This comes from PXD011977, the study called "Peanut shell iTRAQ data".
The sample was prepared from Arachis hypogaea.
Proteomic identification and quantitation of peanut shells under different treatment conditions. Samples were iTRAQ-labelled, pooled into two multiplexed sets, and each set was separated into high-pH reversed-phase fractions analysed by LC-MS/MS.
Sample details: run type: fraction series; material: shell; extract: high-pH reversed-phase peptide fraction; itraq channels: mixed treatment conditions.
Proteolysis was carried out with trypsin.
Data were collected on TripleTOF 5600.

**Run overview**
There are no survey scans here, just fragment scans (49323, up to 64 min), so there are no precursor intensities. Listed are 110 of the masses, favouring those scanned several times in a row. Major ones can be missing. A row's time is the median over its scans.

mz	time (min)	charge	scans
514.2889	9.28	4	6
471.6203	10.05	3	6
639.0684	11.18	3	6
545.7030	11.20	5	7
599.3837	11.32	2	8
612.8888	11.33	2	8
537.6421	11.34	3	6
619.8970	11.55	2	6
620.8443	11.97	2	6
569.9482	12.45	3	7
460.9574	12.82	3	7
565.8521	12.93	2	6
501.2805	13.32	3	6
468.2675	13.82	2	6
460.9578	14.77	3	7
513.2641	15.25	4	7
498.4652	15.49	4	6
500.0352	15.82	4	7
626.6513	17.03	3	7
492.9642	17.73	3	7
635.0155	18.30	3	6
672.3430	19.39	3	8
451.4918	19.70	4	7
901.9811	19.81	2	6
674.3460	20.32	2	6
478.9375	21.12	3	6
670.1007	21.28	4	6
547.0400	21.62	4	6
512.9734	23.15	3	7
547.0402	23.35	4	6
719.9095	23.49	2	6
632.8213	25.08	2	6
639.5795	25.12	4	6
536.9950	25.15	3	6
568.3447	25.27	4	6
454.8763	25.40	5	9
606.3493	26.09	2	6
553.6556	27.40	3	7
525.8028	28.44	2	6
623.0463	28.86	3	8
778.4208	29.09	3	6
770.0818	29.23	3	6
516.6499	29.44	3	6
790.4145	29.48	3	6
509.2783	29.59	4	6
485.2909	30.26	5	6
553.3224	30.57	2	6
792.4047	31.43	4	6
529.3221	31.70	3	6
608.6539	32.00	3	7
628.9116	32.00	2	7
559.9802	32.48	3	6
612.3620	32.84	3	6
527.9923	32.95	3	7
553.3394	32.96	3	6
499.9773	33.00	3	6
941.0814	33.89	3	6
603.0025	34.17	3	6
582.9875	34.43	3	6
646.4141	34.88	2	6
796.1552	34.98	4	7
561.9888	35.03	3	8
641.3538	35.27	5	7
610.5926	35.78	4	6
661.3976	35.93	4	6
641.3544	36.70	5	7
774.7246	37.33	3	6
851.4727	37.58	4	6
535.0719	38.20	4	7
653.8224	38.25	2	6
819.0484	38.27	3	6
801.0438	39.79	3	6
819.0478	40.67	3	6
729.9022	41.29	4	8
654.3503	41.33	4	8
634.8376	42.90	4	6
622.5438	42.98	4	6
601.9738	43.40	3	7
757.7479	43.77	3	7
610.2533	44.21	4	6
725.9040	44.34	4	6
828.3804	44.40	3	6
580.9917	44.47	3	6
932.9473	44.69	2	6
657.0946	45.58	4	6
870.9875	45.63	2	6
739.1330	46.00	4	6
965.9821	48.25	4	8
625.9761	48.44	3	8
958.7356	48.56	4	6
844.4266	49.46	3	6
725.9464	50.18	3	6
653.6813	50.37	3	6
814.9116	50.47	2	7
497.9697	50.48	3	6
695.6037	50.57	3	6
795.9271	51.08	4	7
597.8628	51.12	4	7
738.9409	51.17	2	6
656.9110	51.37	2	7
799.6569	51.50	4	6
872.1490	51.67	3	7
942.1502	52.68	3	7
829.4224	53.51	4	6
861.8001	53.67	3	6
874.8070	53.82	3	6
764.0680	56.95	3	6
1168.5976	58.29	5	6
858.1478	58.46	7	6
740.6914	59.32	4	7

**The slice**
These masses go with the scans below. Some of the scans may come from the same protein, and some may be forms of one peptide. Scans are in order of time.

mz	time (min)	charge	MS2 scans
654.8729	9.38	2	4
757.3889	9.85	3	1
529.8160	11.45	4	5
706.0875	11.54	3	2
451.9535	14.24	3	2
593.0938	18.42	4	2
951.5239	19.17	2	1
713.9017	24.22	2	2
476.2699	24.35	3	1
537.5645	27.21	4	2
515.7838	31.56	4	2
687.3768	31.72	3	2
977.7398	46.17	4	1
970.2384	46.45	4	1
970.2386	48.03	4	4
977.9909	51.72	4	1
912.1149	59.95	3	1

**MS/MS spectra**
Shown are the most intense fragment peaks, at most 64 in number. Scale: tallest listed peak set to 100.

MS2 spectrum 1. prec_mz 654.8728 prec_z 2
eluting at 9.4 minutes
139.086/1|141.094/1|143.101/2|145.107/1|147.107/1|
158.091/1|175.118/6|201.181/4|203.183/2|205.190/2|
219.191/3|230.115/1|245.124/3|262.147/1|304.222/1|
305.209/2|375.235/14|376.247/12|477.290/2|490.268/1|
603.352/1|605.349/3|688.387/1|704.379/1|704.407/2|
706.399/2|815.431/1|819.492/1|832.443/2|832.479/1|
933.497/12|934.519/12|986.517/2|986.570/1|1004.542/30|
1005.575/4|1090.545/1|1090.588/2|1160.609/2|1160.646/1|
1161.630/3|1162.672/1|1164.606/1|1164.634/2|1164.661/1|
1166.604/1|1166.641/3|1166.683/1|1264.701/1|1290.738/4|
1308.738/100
Peak identities: y1-NH3 at 158.091 | y1 at 175.118 | y2-NH3 at 245.124 | y2 at 262.147 | intact tag at 305.209 | y3 at 375.235 | b1 at 376.247 | b2 at 477.290 | y4 at 490.268 | y5 at 603.352 | b3 at 605.349 | b4-H2O at 688.387 | y6 at 704.407 | b4 at 706.399 | y7-NH3 at 815.431 | b5 at 819.492 | y7 at 832.443 | y8 at 933.497 | b6 at 934.519 | parent at 1308.738
Ranked matches:
* (+304.21)-ATQTIDLSR [0.99]

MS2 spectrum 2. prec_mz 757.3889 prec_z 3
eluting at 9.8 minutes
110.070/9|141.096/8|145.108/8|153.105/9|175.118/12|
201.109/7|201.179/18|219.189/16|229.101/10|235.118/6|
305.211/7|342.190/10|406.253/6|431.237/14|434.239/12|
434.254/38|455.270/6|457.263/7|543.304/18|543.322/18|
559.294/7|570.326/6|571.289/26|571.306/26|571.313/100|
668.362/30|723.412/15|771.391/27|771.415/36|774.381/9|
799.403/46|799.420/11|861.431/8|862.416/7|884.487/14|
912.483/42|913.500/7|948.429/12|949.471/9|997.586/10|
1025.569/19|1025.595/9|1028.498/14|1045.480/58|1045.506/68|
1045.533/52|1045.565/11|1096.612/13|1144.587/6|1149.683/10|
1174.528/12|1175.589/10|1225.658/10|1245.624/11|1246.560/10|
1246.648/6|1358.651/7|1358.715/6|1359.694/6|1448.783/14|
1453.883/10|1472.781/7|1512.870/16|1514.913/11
Peak identities: Imm-H at 110.070 | y1 at 175.118 | PM internal at 229.101 | HP internal at 235.118 | intact tag at 305.211 | a1 at 406.253 | y3 at 431.237 | b1 at 434.254 | PMLL internal at 455.270 | a2 at 543.322 | y4 at 559.294 | b2 at 571.313 | b3 at 668.362 | a4 at 771.415 | y6 at 774.381 | b4 at 799.403 | y7 at 861.431 | b5 at 912.483 | b6 at 1025.569 | y9 at 1045.506 | b7 at 1096.612 | y10 at 1174.528 | b8 at 1225.658 | y12 at 1358.651
Ranked matches:
* (+304.21)-EHPMLLAEPSSNTQQQR [0.99]

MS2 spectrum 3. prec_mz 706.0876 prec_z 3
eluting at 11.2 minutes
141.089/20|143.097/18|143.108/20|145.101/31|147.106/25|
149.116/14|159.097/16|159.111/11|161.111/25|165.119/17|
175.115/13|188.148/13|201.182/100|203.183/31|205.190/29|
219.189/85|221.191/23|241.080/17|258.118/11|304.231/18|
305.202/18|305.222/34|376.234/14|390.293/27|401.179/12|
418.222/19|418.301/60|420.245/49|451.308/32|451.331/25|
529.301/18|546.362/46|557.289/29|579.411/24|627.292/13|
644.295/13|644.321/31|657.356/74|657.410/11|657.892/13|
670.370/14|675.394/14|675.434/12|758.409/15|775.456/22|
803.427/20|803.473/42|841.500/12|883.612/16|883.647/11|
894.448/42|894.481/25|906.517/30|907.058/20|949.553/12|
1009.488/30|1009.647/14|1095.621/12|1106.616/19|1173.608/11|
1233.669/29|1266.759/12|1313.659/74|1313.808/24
Peak identities: b1 at 418.301 | b2 at 546.362 | y6^2+ at 657.410 | b3 at 675.394 | b4 at 803.473 | y2 at 883.612 | b8 at 1233.669 | y6 at 1313.808
Ranked matches:
* (+304.21)-LQEQPAFDK(+304.21)K(+304.21) [0.90]

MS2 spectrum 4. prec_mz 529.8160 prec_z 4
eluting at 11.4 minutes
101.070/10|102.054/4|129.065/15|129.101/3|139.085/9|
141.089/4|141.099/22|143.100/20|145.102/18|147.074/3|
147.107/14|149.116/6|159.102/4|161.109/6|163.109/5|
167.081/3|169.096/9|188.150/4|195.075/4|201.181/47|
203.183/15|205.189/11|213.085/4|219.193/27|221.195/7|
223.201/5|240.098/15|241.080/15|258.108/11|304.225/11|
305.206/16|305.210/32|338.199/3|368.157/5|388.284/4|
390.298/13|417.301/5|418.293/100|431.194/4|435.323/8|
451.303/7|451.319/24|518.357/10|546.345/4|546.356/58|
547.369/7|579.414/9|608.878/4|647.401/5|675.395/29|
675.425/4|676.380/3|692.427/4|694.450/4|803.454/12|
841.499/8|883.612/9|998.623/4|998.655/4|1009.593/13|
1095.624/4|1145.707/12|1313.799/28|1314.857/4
The same neutral mass as scan 3, at another charge and at about the same time. Recurring here: that scan's b1, b2, b3, b4, y2 and y6.
Peak identities: Imm-Q at 101.070 | Imm-E at 102.054 | intact tag at 305.210 | a1 at 390.298 | b1 at 418.293 | PAFD internal at 431.194 | y1 at 451.319 | a2 at 518.357 | b2 at 546.356 | y5^2+ at 608.878 | a3 at 647.401 | b3 at 675.395 | b4 at 803.454 | y2 at 883.612 | y3 at 998.655 | y4 at 1145.707 | y6 at 1313.799
Ranked matches:
* (+304.21)-LQEQPAFDK(+304.21)K(+304.21) [0.99]

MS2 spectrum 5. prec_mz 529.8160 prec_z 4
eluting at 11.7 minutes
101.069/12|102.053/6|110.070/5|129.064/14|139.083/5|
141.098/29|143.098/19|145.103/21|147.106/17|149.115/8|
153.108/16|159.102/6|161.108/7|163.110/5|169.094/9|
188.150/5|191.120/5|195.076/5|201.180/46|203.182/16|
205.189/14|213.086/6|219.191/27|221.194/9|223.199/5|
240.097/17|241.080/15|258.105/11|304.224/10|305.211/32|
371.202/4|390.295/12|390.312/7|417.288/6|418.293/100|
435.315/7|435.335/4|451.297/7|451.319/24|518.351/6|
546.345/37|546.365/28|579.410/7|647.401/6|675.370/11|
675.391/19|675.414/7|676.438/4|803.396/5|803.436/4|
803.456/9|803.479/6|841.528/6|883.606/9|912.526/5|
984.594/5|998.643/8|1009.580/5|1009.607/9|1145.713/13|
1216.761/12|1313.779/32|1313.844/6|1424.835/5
The same precursor as scan 4 and at about the same time. Shared peaks include that scan's b2, b3, b4, y1, y2, y3, y4 and y6.
Peak identities: Imm-Q at 101.069 | intact tag at 305.211 | a1 at 390.295 | b1 at 418.293 | y1 at 451.319 | a2 at 518.351 | b2 at 546.365 | a3 at 647.401 | b3 at 675.391 | b4 at 803.456 | y2 at 883.606 | y3 at 998.643 | y4 at 1145.713 | y5 at 1216.761 | y6 at 1313.779 | y7-NH3 at 1424.835
Ranked matches:
* (+304.21)-LQEQPAFDK(+304.21)K(+304.21) [0.99]

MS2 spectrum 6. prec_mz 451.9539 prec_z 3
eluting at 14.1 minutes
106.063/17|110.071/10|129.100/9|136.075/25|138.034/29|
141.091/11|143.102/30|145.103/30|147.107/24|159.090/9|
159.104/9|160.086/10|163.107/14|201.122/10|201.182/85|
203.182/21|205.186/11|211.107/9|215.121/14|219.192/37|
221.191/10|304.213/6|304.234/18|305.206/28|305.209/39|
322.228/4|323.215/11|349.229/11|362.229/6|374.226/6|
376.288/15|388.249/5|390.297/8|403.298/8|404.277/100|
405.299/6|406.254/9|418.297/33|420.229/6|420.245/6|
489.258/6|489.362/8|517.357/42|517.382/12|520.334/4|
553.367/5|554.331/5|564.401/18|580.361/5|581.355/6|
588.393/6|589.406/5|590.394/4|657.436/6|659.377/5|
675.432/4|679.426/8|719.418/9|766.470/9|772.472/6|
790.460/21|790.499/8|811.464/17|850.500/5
Peak identities: intact tag at 305.209 | a1 at 376.288 | b1 at 404.277 | a2 at 489.362 | b2 at 517.357 | y2 at 564.401 | b3 at 588.393 | b4-H2O at 657.436 | b4 at 675.432 | y3 at 679.426 | y4 at 766.470 | b5 at 790.460
Ranked matches:
* (+304.21)-VIASDIK(+304.21) [0.95]

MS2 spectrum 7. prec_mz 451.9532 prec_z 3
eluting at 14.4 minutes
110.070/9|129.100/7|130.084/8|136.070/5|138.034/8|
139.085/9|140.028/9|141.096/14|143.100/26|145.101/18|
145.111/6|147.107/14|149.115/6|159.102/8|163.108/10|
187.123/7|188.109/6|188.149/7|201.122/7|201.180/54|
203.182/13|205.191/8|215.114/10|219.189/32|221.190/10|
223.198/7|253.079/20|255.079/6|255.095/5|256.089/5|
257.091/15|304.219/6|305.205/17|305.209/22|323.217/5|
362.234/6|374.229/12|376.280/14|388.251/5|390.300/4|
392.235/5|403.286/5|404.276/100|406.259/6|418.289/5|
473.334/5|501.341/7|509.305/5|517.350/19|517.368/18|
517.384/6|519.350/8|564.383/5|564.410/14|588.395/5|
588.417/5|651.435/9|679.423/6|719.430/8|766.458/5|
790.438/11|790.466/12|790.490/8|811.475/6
The same precursor as scan 6 and at about the same time. Shared peaks include that scan's b1, b2, b3, b5, y2, y3 and y4.
Peak identities: intact tag at 305.209 | a1 at 376.280 | b1 at 404.276 | b2 at 517.368 | y2 at 564.410 | b3 at 588.395 | y3 at 679.423 | y4 at 766.458 | b5 at 790.466
Ranked matches:
* (+304.21)-VIASDIK(+304.21) [0.90]

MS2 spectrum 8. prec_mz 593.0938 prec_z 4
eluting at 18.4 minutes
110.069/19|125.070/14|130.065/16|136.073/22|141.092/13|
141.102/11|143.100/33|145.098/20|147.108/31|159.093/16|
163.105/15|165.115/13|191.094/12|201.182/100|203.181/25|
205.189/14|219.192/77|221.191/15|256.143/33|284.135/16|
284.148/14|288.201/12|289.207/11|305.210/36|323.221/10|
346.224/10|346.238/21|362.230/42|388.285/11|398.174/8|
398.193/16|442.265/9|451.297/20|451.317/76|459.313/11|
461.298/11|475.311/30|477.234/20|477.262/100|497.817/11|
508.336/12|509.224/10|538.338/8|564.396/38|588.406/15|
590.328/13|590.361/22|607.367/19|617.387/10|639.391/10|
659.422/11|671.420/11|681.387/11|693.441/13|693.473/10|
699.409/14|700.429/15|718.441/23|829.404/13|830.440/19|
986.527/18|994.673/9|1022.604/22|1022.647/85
Peak identities: Imm-W at 159.093 | intact tag at 305.210 | b1 at 362.230 | y1 at 451.317 | b2 at 477.262 | y2 at 564.396 | y3 at 693.441 | b9-NH3^2+ at 830.440 | b4 at 1022.647
Ranked matches:
* (+304.21)-GDIK(+304.21)PWNQEELK(+304.21) [0.99]

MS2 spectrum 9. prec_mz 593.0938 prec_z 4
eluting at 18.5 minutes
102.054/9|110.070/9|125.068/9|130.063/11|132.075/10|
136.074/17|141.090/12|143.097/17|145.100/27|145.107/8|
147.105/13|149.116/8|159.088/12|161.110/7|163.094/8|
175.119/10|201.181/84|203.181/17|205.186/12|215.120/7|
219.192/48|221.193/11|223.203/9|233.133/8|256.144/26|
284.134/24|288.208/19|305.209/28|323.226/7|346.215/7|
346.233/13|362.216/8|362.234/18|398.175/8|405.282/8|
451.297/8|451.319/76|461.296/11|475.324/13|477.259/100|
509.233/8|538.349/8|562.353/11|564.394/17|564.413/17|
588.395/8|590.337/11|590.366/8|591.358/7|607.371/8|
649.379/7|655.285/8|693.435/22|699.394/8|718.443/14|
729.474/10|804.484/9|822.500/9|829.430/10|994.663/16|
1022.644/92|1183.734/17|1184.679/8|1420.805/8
The same precursor as scan 8 and at about the same time. The peaks in common include scan 8's b1, b2, b4, y1, y2 and y3.
Peak identities: Imm-E at 102.054 | b1 at 362.234 | y1 at 451.319 | b2 at 477.259 | a3 at 562.353 | y2 at 564.394 | b3 at 590.337 | PWNQE internal at 655.285 | y3 at 693.435 | y4-H2O at 804.484 | y4 at 822.500 | b4 at 1022.644
Ranked matches:
* (+304.21)-GDIK(+304.21)PWNQEELK(+304.21) [0.99]

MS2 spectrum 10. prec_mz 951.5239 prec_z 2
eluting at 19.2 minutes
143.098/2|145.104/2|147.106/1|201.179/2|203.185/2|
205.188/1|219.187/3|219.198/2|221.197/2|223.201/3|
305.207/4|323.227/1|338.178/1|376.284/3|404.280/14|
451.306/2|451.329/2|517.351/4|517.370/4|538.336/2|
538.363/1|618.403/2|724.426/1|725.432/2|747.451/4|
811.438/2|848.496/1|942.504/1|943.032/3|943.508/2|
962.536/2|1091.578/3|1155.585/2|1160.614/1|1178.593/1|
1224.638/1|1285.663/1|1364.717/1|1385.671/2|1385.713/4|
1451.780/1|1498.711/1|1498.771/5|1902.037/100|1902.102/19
Peak identities: a1 at 376.284 | b1 at 404.280 | b2 at 517.370 | y2 at 538.336 | b3 at 618.403 | y3 at 724.426 | b4 at 747.451 | b5 at 848.496 | parent-H2O^2+ at 942.504 | b6 at 962.536 | b7 at 1091.578 | y7 at 1155.585 | b8-H2O at 1160.614 | b8 at 1178.593 | b9 at 1364.717 | y9 at 1385.671 | y10 at 1498.771 | parent at 1902.037
Ranked matches:
* (+304.21)-VITETNESWSK(+304.21) [0.99]

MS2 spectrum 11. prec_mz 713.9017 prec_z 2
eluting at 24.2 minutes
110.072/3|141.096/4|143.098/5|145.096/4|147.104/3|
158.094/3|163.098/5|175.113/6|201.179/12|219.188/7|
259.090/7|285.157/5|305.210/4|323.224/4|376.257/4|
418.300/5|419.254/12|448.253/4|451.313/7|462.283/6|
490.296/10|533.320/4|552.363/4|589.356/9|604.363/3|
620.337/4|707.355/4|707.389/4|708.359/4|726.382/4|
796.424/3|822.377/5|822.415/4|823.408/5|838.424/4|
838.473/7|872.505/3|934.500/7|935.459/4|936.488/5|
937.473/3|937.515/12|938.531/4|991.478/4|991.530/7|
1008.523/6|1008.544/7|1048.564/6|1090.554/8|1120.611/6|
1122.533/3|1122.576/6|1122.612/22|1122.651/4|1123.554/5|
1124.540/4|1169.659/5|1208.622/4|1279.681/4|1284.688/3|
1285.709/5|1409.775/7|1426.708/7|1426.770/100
Peak identities: y1-NH3 at 158.094 | intact tag at 305.210 | b1 at 419.254 | b2 at 490.296 | b3 at 589.356 | y7-H2O at 707.355 | b6-H2O at 872.505 | y9 at 937.515 | y10-NH3 at 991.530 | y10 at 1008.544
Ranked matches:
* (+304.21)-NAVLTSFASGR [0.90]

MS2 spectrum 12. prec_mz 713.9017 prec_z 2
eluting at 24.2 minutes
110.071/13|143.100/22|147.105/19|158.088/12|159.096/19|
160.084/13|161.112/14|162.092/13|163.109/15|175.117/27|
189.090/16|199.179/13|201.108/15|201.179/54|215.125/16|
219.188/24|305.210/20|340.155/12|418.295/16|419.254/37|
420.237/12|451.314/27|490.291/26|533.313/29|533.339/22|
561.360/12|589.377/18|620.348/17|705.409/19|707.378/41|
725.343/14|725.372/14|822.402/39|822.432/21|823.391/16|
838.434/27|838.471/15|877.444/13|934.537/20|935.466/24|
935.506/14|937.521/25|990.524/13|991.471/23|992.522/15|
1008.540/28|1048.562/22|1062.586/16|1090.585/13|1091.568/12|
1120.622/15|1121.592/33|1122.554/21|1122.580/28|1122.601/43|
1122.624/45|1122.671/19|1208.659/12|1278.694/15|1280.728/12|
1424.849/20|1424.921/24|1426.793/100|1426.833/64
Same precursor as scan 11 and at about the same time. The peaks in common include scan 11's b1, b2, y9 and y10.
Peak identities: y1 at 175.117 | intact tag at 305.210 | b1 at 419.254 | b2 at 490.291 | a3 at 561.360 | y7 at 725.372 | y8 at 838.434 | y9 at 937.521 | y10-H2O at 990.524 | y10 at 1008.540 | parent at 1426.793
Ranked matches:
* (+304.21)-NAVLTSFASGR [0.90]

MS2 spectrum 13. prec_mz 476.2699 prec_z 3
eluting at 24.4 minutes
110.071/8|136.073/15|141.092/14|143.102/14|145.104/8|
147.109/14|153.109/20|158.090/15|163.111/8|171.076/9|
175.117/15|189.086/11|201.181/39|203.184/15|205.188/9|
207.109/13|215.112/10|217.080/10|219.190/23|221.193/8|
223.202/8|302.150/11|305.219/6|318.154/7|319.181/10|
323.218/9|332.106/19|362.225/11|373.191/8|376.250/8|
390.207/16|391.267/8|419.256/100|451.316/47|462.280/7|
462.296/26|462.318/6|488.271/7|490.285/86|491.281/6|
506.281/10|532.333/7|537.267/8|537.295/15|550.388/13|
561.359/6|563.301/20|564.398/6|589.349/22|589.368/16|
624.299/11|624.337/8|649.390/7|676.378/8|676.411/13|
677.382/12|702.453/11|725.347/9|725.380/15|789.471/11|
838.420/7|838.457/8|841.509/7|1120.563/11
The same neutral mass as scan 11, in a different charge state and at about the same time. Recurring here: scan 11's b1, b2 and b3.
Peak identities: y1-NH3 at 158.090 | y1 at 175.117 | y2-NH3 at 215.112 | y3-NH3 at 302.150 | y4 at 390.207 | a1 at 391.267 | b1 at 419.256 | a2 at 462.296 | b2 at 490.285 | y5 at 537.267 | a3 at 561.359 | b3 at 589.368 | y6 at 624.299 | b4 at 702.453 | y7 at 725.347 | y8 at 838.457
Ranked matches:
* (+304.21)-NAVLTSFASGR [0.99]

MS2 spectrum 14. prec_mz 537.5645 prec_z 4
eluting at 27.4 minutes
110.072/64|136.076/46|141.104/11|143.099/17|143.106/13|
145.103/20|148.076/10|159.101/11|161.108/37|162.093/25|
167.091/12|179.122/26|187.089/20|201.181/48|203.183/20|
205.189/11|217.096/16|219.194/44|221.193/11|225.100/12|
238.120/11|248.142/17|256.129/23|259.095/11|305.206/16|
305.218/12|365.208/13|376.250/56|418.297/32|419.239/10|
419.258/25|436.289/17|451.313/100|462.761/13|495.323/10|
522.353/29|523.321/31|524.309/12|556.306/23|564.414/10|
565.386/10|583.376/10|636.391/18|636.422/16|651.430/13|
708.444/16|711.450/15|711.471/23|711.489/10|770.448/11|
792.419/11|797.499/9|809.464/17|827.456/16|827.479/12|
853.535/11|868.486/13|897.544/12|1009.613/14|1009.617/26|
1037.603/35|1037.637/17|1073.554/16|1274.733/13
Peak identities: Imm-H at 110.072 | TGP internal at 256.129 | b1 at 419.258 | y1 at 451.313 | b6^2+ at 462.761 | b2 at 556.306 | y2 at 564.414 | y3 at 651.430 | y4 at 708.444 | b4 at 770.448 | b13^2+ at 792.419 | b5-H2O at 809.464 | b5 at 827.479 | b7 at 1037.603 | b10-H2O at 1274.733
Ranked matches:
* (+304.21)-NHLTGPIPASFGSLK(+304.21) [0.99]

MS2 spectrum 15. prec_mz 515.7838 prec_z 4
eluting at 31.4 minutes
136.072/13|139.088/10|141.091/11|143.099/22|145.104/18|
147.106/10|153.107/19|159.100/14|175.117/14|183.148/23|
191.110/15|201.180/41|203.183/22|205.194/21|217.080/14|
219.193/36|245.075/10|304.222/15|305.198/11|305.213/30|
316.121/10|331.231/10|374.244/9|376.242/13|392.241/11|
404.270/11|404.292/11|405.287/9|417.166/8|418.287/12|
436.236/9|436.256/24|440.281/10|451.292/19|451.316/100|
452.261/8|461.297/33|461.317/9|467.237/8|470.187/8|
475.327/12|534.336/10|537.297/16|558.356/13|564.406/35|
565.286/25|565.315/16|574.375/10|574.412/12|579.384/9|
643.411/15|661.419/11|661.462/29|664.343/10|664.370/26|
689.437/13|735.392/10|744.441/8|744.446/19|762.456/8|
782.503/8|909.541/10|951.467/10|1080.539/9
Peak identities: intact tag at 305.213 | y3^2+ at 331.231 | ATDE internal at 417.166 | b1 at 436.256 | y1 at 451.316 | a2 at 537.297 | y2 at 564.406 | b2 at 565.286 | y3 at 661.462 | b3 at 664.370 | b4 at 735.392 | b6 at 951.467 | b7 at 1080.539
Ranked matches:
* (+304.21)-MEVATDEAFTPIK(+304.21) [0.99]

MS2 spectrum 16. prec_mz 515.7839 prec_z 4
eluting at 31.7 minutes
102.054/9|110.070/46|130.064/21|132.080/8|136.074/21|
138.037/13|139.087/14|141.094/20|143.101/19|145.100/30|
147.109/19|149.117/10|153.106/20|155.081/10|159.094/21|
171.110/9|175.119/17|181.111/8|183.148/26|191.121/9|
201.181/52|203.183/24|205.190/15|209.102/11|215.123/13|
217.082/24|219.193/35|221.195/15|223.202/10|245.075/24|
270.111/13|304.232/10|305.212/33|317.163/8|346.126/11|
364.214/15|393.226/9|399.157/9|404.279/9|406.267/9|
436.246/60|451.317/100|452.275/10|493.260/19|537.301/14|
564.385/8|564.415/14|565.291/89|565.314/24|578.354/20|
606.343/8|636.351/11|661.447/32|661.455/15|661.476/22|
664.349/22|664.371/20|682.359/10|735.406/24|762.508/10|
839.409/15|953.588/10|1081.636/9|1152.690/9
Same precursor as scan 15 and at about the same time. Shared peaks include scan 15's b1, b2, b3, b4, y1 and y3.
Peak identities: Imm-E at 102.054 | intact tag at 305.212 | TDE internal at 346.126 | b1 at 436.246 | y1 at 451.317 | a2 at 537.301 | b2 at 565.291 | y3 at 661.455 | b3 at 664.371 | b4 at 735.406 | y4 at 762.508
Ranked matches:
* (+304.21)-MEVATDEAFTPIK(+304.21) [0.99]

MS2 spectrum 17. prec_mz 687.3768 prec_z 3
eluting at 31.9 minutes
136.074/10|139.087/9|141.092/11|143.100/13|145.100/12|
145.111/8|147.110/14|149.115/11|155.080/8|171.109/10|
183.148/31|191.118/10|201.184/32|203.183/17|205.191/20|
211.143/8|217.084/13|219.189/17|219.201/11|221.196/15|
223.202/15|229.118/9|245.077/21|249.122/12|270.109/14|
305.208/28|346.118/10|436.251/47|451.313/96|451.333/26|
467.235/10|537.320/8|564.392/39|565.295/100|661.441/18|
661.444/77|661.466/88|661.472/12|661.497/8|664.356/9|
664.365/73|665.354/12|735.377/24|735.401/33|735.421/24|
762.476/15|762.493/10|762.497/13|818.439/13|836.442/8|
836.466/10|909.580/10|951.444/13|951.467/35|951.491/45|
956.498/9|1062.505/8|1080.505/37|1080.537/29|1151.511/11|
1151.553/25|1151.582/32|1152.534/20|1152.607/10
Same neutral mass as scan 16, in a different charge state and at about the same time. Recurring here: that scan's b1, b2, b3, b4, y1, y3 and y4.
Peak identities: PI-CO internal at 183.148 | PI internal at 211.143 | EV internal at 229.118 | DE internal at 245.077 | FT internal at 249.122 | b1 at 436.251 | y1 at 451.313 | y2 at 564.392 | b2 at 565.295 | y3 at 661.466 | b3 at 664.365 | b4 at 735.401 | y4 at 762.497 | b5-H2O at 818.439 | b5 at 836.442 | y5 at 909.580 | b6 at 951.467 | b7-H2O at 1062.505 | b7 at 1080.505 | b8 at 1151.553
Ranked matches:
* (+304.21)-MEVATDEAFTPIK(+304.21) [0.99]

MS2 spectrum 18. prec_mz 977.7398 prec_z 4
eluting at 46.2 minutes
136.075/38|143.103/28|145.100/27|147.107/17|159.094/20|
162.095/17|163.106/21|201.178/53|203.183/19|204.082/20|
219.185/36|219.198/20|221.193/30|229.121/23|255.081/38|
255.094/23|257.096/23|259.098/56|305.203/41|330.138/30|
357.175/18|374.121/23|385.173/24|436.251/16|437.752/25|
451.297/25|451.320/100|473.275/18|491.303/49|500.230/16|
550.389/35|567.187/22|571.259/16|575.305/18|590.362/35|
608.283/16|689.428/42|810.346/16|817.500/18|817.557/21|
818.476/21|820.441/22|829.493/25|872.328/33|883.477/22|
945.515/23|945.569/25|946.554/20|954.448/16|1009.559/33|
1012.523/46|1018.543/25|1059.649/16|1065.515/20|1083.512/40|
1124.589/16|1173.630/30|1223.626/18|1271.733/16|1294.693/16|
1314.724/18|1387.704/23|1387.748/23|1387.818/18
Peak identities: Imm-W at 159.094 | EED internal at 374.121 | PSAE internal at 385.173 | y1 at 451.320 | y2 at 550.389 | b2 at 590.362 | b3 at 689.428 | b4 at 817.500 | y6 at 1009.559 | y18^2+ at 1083.512 | y9 at 1294.693 | b10 at 1387.748
Ranked matches:
* (+304.21)-WVVQGAIDVDIGANPSAEGGEEDEGVDDQTVK(+304.21) [0.90]

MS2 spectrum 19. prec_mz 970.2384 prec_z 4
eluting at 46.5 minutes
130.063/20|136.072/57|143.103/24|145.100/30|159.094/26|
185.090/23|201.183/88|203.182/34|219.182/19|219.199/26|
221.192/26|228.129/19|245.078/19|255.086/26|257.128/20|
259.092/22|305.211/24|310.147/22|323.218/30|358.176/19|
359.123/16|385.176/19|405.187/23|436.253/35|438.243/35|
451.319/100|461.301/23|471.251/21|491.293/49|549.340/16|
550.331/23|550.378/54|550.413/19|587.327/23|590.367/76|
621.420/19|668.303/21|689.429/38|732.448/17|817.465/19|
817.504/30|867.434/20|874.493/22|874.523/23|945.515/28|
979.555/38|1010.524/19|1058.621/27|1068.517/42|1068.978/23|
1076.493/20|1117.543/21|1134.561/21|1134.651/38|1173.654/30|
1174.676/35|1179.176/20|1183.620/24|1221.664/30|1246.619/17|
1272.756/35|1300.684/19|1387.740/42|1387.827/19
Peak identities: Imm-W at 159.094 | intact tag at 305.211 | y1 at 451.319 | b1 at 491.293 | y2 at 550.378 | b2 at 590.367 | y3 at 621.420 | b3 at 689.429 | y4-NH3 at 732.448 | b5 at 874.523 | y6 at 979.555 | b7 at 1058.621 | y18^2+ at 1068.517 | b8 at 1173.654 | b10 at 1387.740
Ranked matches:
* (+304.21)-WVVQGAIDVDIGANPSAEGGEEDEGVDDQAVK(+304.21) [0.90]

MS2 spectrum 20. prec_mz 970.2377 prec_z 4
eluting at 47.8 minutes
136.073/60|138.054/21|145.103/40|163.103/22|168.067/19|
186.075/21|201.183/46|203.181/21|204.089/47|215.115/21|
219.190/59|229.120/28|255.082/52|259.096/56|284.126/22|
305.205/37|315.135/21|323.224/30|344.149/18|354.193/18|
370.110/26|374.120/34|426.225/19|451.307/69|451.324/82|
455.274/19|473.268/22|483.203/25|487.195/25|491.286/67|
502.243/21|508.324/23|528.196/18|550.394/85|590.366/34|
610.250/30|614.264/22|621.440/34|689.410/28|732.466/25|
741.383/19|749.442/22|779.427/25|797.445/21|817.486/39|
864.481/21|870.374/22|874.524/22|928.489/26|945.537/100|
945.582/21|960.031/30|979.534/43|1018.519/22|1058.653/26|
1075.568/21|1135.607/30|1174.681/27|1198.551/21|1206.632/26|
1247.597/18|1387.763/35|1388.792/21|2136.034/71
The same precursor as scan 19. Recurring here: that scan's b1, b2, b5, b10, y1 and y6.
Peak identities: EED internal at 374.120 | y1 at 451.324 | b1 at 491.286 | y2 at 550.394 | b2 at 590.366 | y4-NH3 at 732.466 | b4 at 817.486 | b5 at 874.524 | b6 at 945.537 | y6 at 979.534 | y8 at 1135.607 | b10 at 1387.763
Ranked matches:
* (+304.21)-WVVQGAIDVDIGANPSAEGGEEDEGVDDQAVK(+304.21) [0.90]

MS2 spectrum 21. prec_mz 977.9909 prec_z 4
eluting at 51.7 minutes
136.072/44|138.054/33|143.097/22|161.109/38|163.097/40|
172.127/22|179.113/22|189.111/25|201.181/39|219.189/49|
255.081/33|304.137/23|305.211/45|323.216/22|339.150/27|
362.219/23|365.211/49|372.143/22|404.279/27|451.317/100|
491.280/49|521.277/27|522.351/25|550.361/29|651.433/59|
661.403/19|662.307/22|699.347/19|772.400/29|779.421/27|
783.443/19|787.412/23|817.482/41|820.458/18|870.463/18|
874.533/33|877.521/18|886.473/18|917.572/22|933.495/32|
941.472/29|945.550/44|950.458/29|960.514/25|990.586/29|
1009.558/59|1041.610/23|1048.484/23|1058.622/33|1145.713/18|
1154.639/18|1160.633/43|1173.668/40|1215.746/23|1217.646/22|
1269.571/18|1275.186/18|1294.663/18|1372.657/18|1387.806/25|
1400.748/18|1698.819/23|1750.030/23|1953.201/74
Peak identities: intact tag at 305.211 | y1 at 451.317 | y3 at 651.433 | b4 at 817.482 | b6 at 945.550 | y6 at 1009.558 | b7-NH3 at 1041.610 | b7 at 1058.622 | b8 at 1173.668 | y9 at 1294.663
Ranked matches:
* (+304.21)-WVVQGAIDVDIGANPSAEGGEEDEGVDDQTVK(+304.21) with an M+1 precursor [0.75]
* (+304.21)-WVVQGAIDVDIGAN(+0.98)PSAEGGEEDEGVDDQTVK(+304.21) [0.10]

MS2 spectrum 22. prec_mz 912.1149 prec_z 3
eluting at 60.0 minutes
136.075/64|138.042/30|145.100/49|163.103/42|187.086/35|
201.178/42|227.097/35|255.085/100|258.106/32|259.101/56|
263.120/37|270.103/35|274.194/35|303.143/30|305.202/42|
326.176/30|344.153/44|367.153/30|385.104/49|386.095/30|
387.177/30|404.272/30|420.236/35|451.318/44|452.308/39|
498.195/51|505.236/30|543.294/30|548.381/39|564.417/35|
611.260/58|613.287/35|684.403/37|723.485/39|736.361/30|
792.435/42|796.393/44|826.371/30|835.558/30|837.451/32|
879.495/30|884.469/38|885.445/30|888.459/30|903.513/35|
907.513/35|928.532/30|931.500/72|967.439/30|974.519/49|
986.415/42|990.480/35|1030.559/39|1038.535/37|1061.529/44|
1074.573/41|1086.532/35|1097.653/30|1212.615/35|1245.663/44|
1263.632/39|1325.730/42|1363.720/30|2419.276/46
Peak identities: nothing assigned
Ranked matches: unknown

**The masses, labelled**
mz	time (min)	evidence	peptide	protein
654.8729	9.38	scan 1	(+304.21)-ATQTIDLSR	Leucine-rich repeat-containing N-terminal plant-type domain-containing protein (A0A445CLA4)
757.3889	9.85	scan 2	(+304.21)-EHPMLLAEPSSNTQQQR	Actin-related protein 4 (A0A444XDK0)
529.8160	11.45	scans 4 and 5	(+304.21)-LQEQPAFDK(+304.21)K(+304.21)	Translationally-controlled tumor protein homolog (A0A444XKY6)
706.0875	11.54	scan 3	(+304.21)-LQEQPAFDK(+304.21)K(+304.21)	Translationally-controlled tumor protein homolog (A0A444XKY6)
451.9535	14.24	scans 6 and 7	(+304.21)-VIASDIK(+304.21)	Actin-related protein 4 (A0A444XDK0)
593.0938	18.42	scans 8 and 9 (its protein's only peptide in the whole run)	(+304.21)-GDIK(+304.21)PWNQEELK(+304.21)	Purple acid phosphatase (A0A445DM56) (rests on one peptide)
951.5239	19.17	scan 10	(+304.21)-VITETNESWSK(+304.21)	inorganic diphosphatase (A0A445BAT5)
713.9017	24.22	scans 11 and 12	(+304.21)-NAVLTSFASGR	Actin-related protein 4 (A0A444XDK0)
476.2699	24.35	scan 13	(+304.21)-NAVLTSFASGR	Actin-related protein 4 (A0A444XDK0)
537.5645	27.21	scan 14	(+304.21)-NHLTGPIPASFGSLK(+304.21)	Leucine-rich repeat-containing N-terminal plant-type domain-containing protein (A0A445CLA4)
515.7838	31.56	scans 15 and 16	(+304.21)-MEVATDEAFTPIK(+304.21)	inorganic diphosphatase (A0A445BAT5)
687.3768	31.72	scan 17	(+304.21)-MEVATDEAFTPIK(+304.21)	inorganic diphosphatase (A0A445BAT5)
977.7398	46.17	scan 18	(+304.21)-WVVQGAIDVDIGANPSAEGGEEDEGVDDQTVK(+304.21)	a variant or close relative of Translationally-controlled tumor protein homolog (A0A444XKY6)
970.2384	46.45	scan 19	(+304.21)-WVVQGAIDVDIGANPSAEGGEEDEGVDDQAVK(+304.21)	Translationally-controlled tumor protein homolog (A0A444XKY6)
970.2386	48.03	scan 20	(+304.21)-WVVQGAIDVDIGANPSAEGGEEDEGVDDQAVK(+304.21)	Translationally-controlled tumor protein homolog (A0A444XKY6)
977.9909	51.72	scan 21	(+304.21)-WVVQGAIDVDIGANPSAEGGEEDEGVDDQTVK(+304.21) with an M+1 precursor (uncertain)	a variant or close relative of Translationally-controlled tumor protein homolog (A0A444XKY6)
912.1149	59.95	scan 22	unknown	-

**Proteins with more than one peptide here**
- Scans 1 and 14: 2 peptides of Leucine-rich repeat-containing N-terminal plant-type domain-containing protein (Ahy_A06g026677, A0A445CLA4). These scans cover residues 181-195 and 243-251 of its 335 residues.
- Scans 2, 6, 7, 11, 12 and 13: 3 peptides of Actin-related protein 4 (Ahy_B09g095325, A0A444XDK0). These scans cover residues 122-138, 159-169 and 259-265 of its 439 residues.
- Scans 3, 4, 5, 18, 19, 20 and 21: 3 peptides of Translationally-controlled tumor protein homolog (Ahy_B09g096458, A0A444XKY6) or of its close relatives.
- Scans 10, 15, 16 and 17: 2 peptides of inorganic diphosphatase (Ahy_A10g050902, A0A445BAT5). These scans cover residues 119-131 and 276-286 of its 543 residues.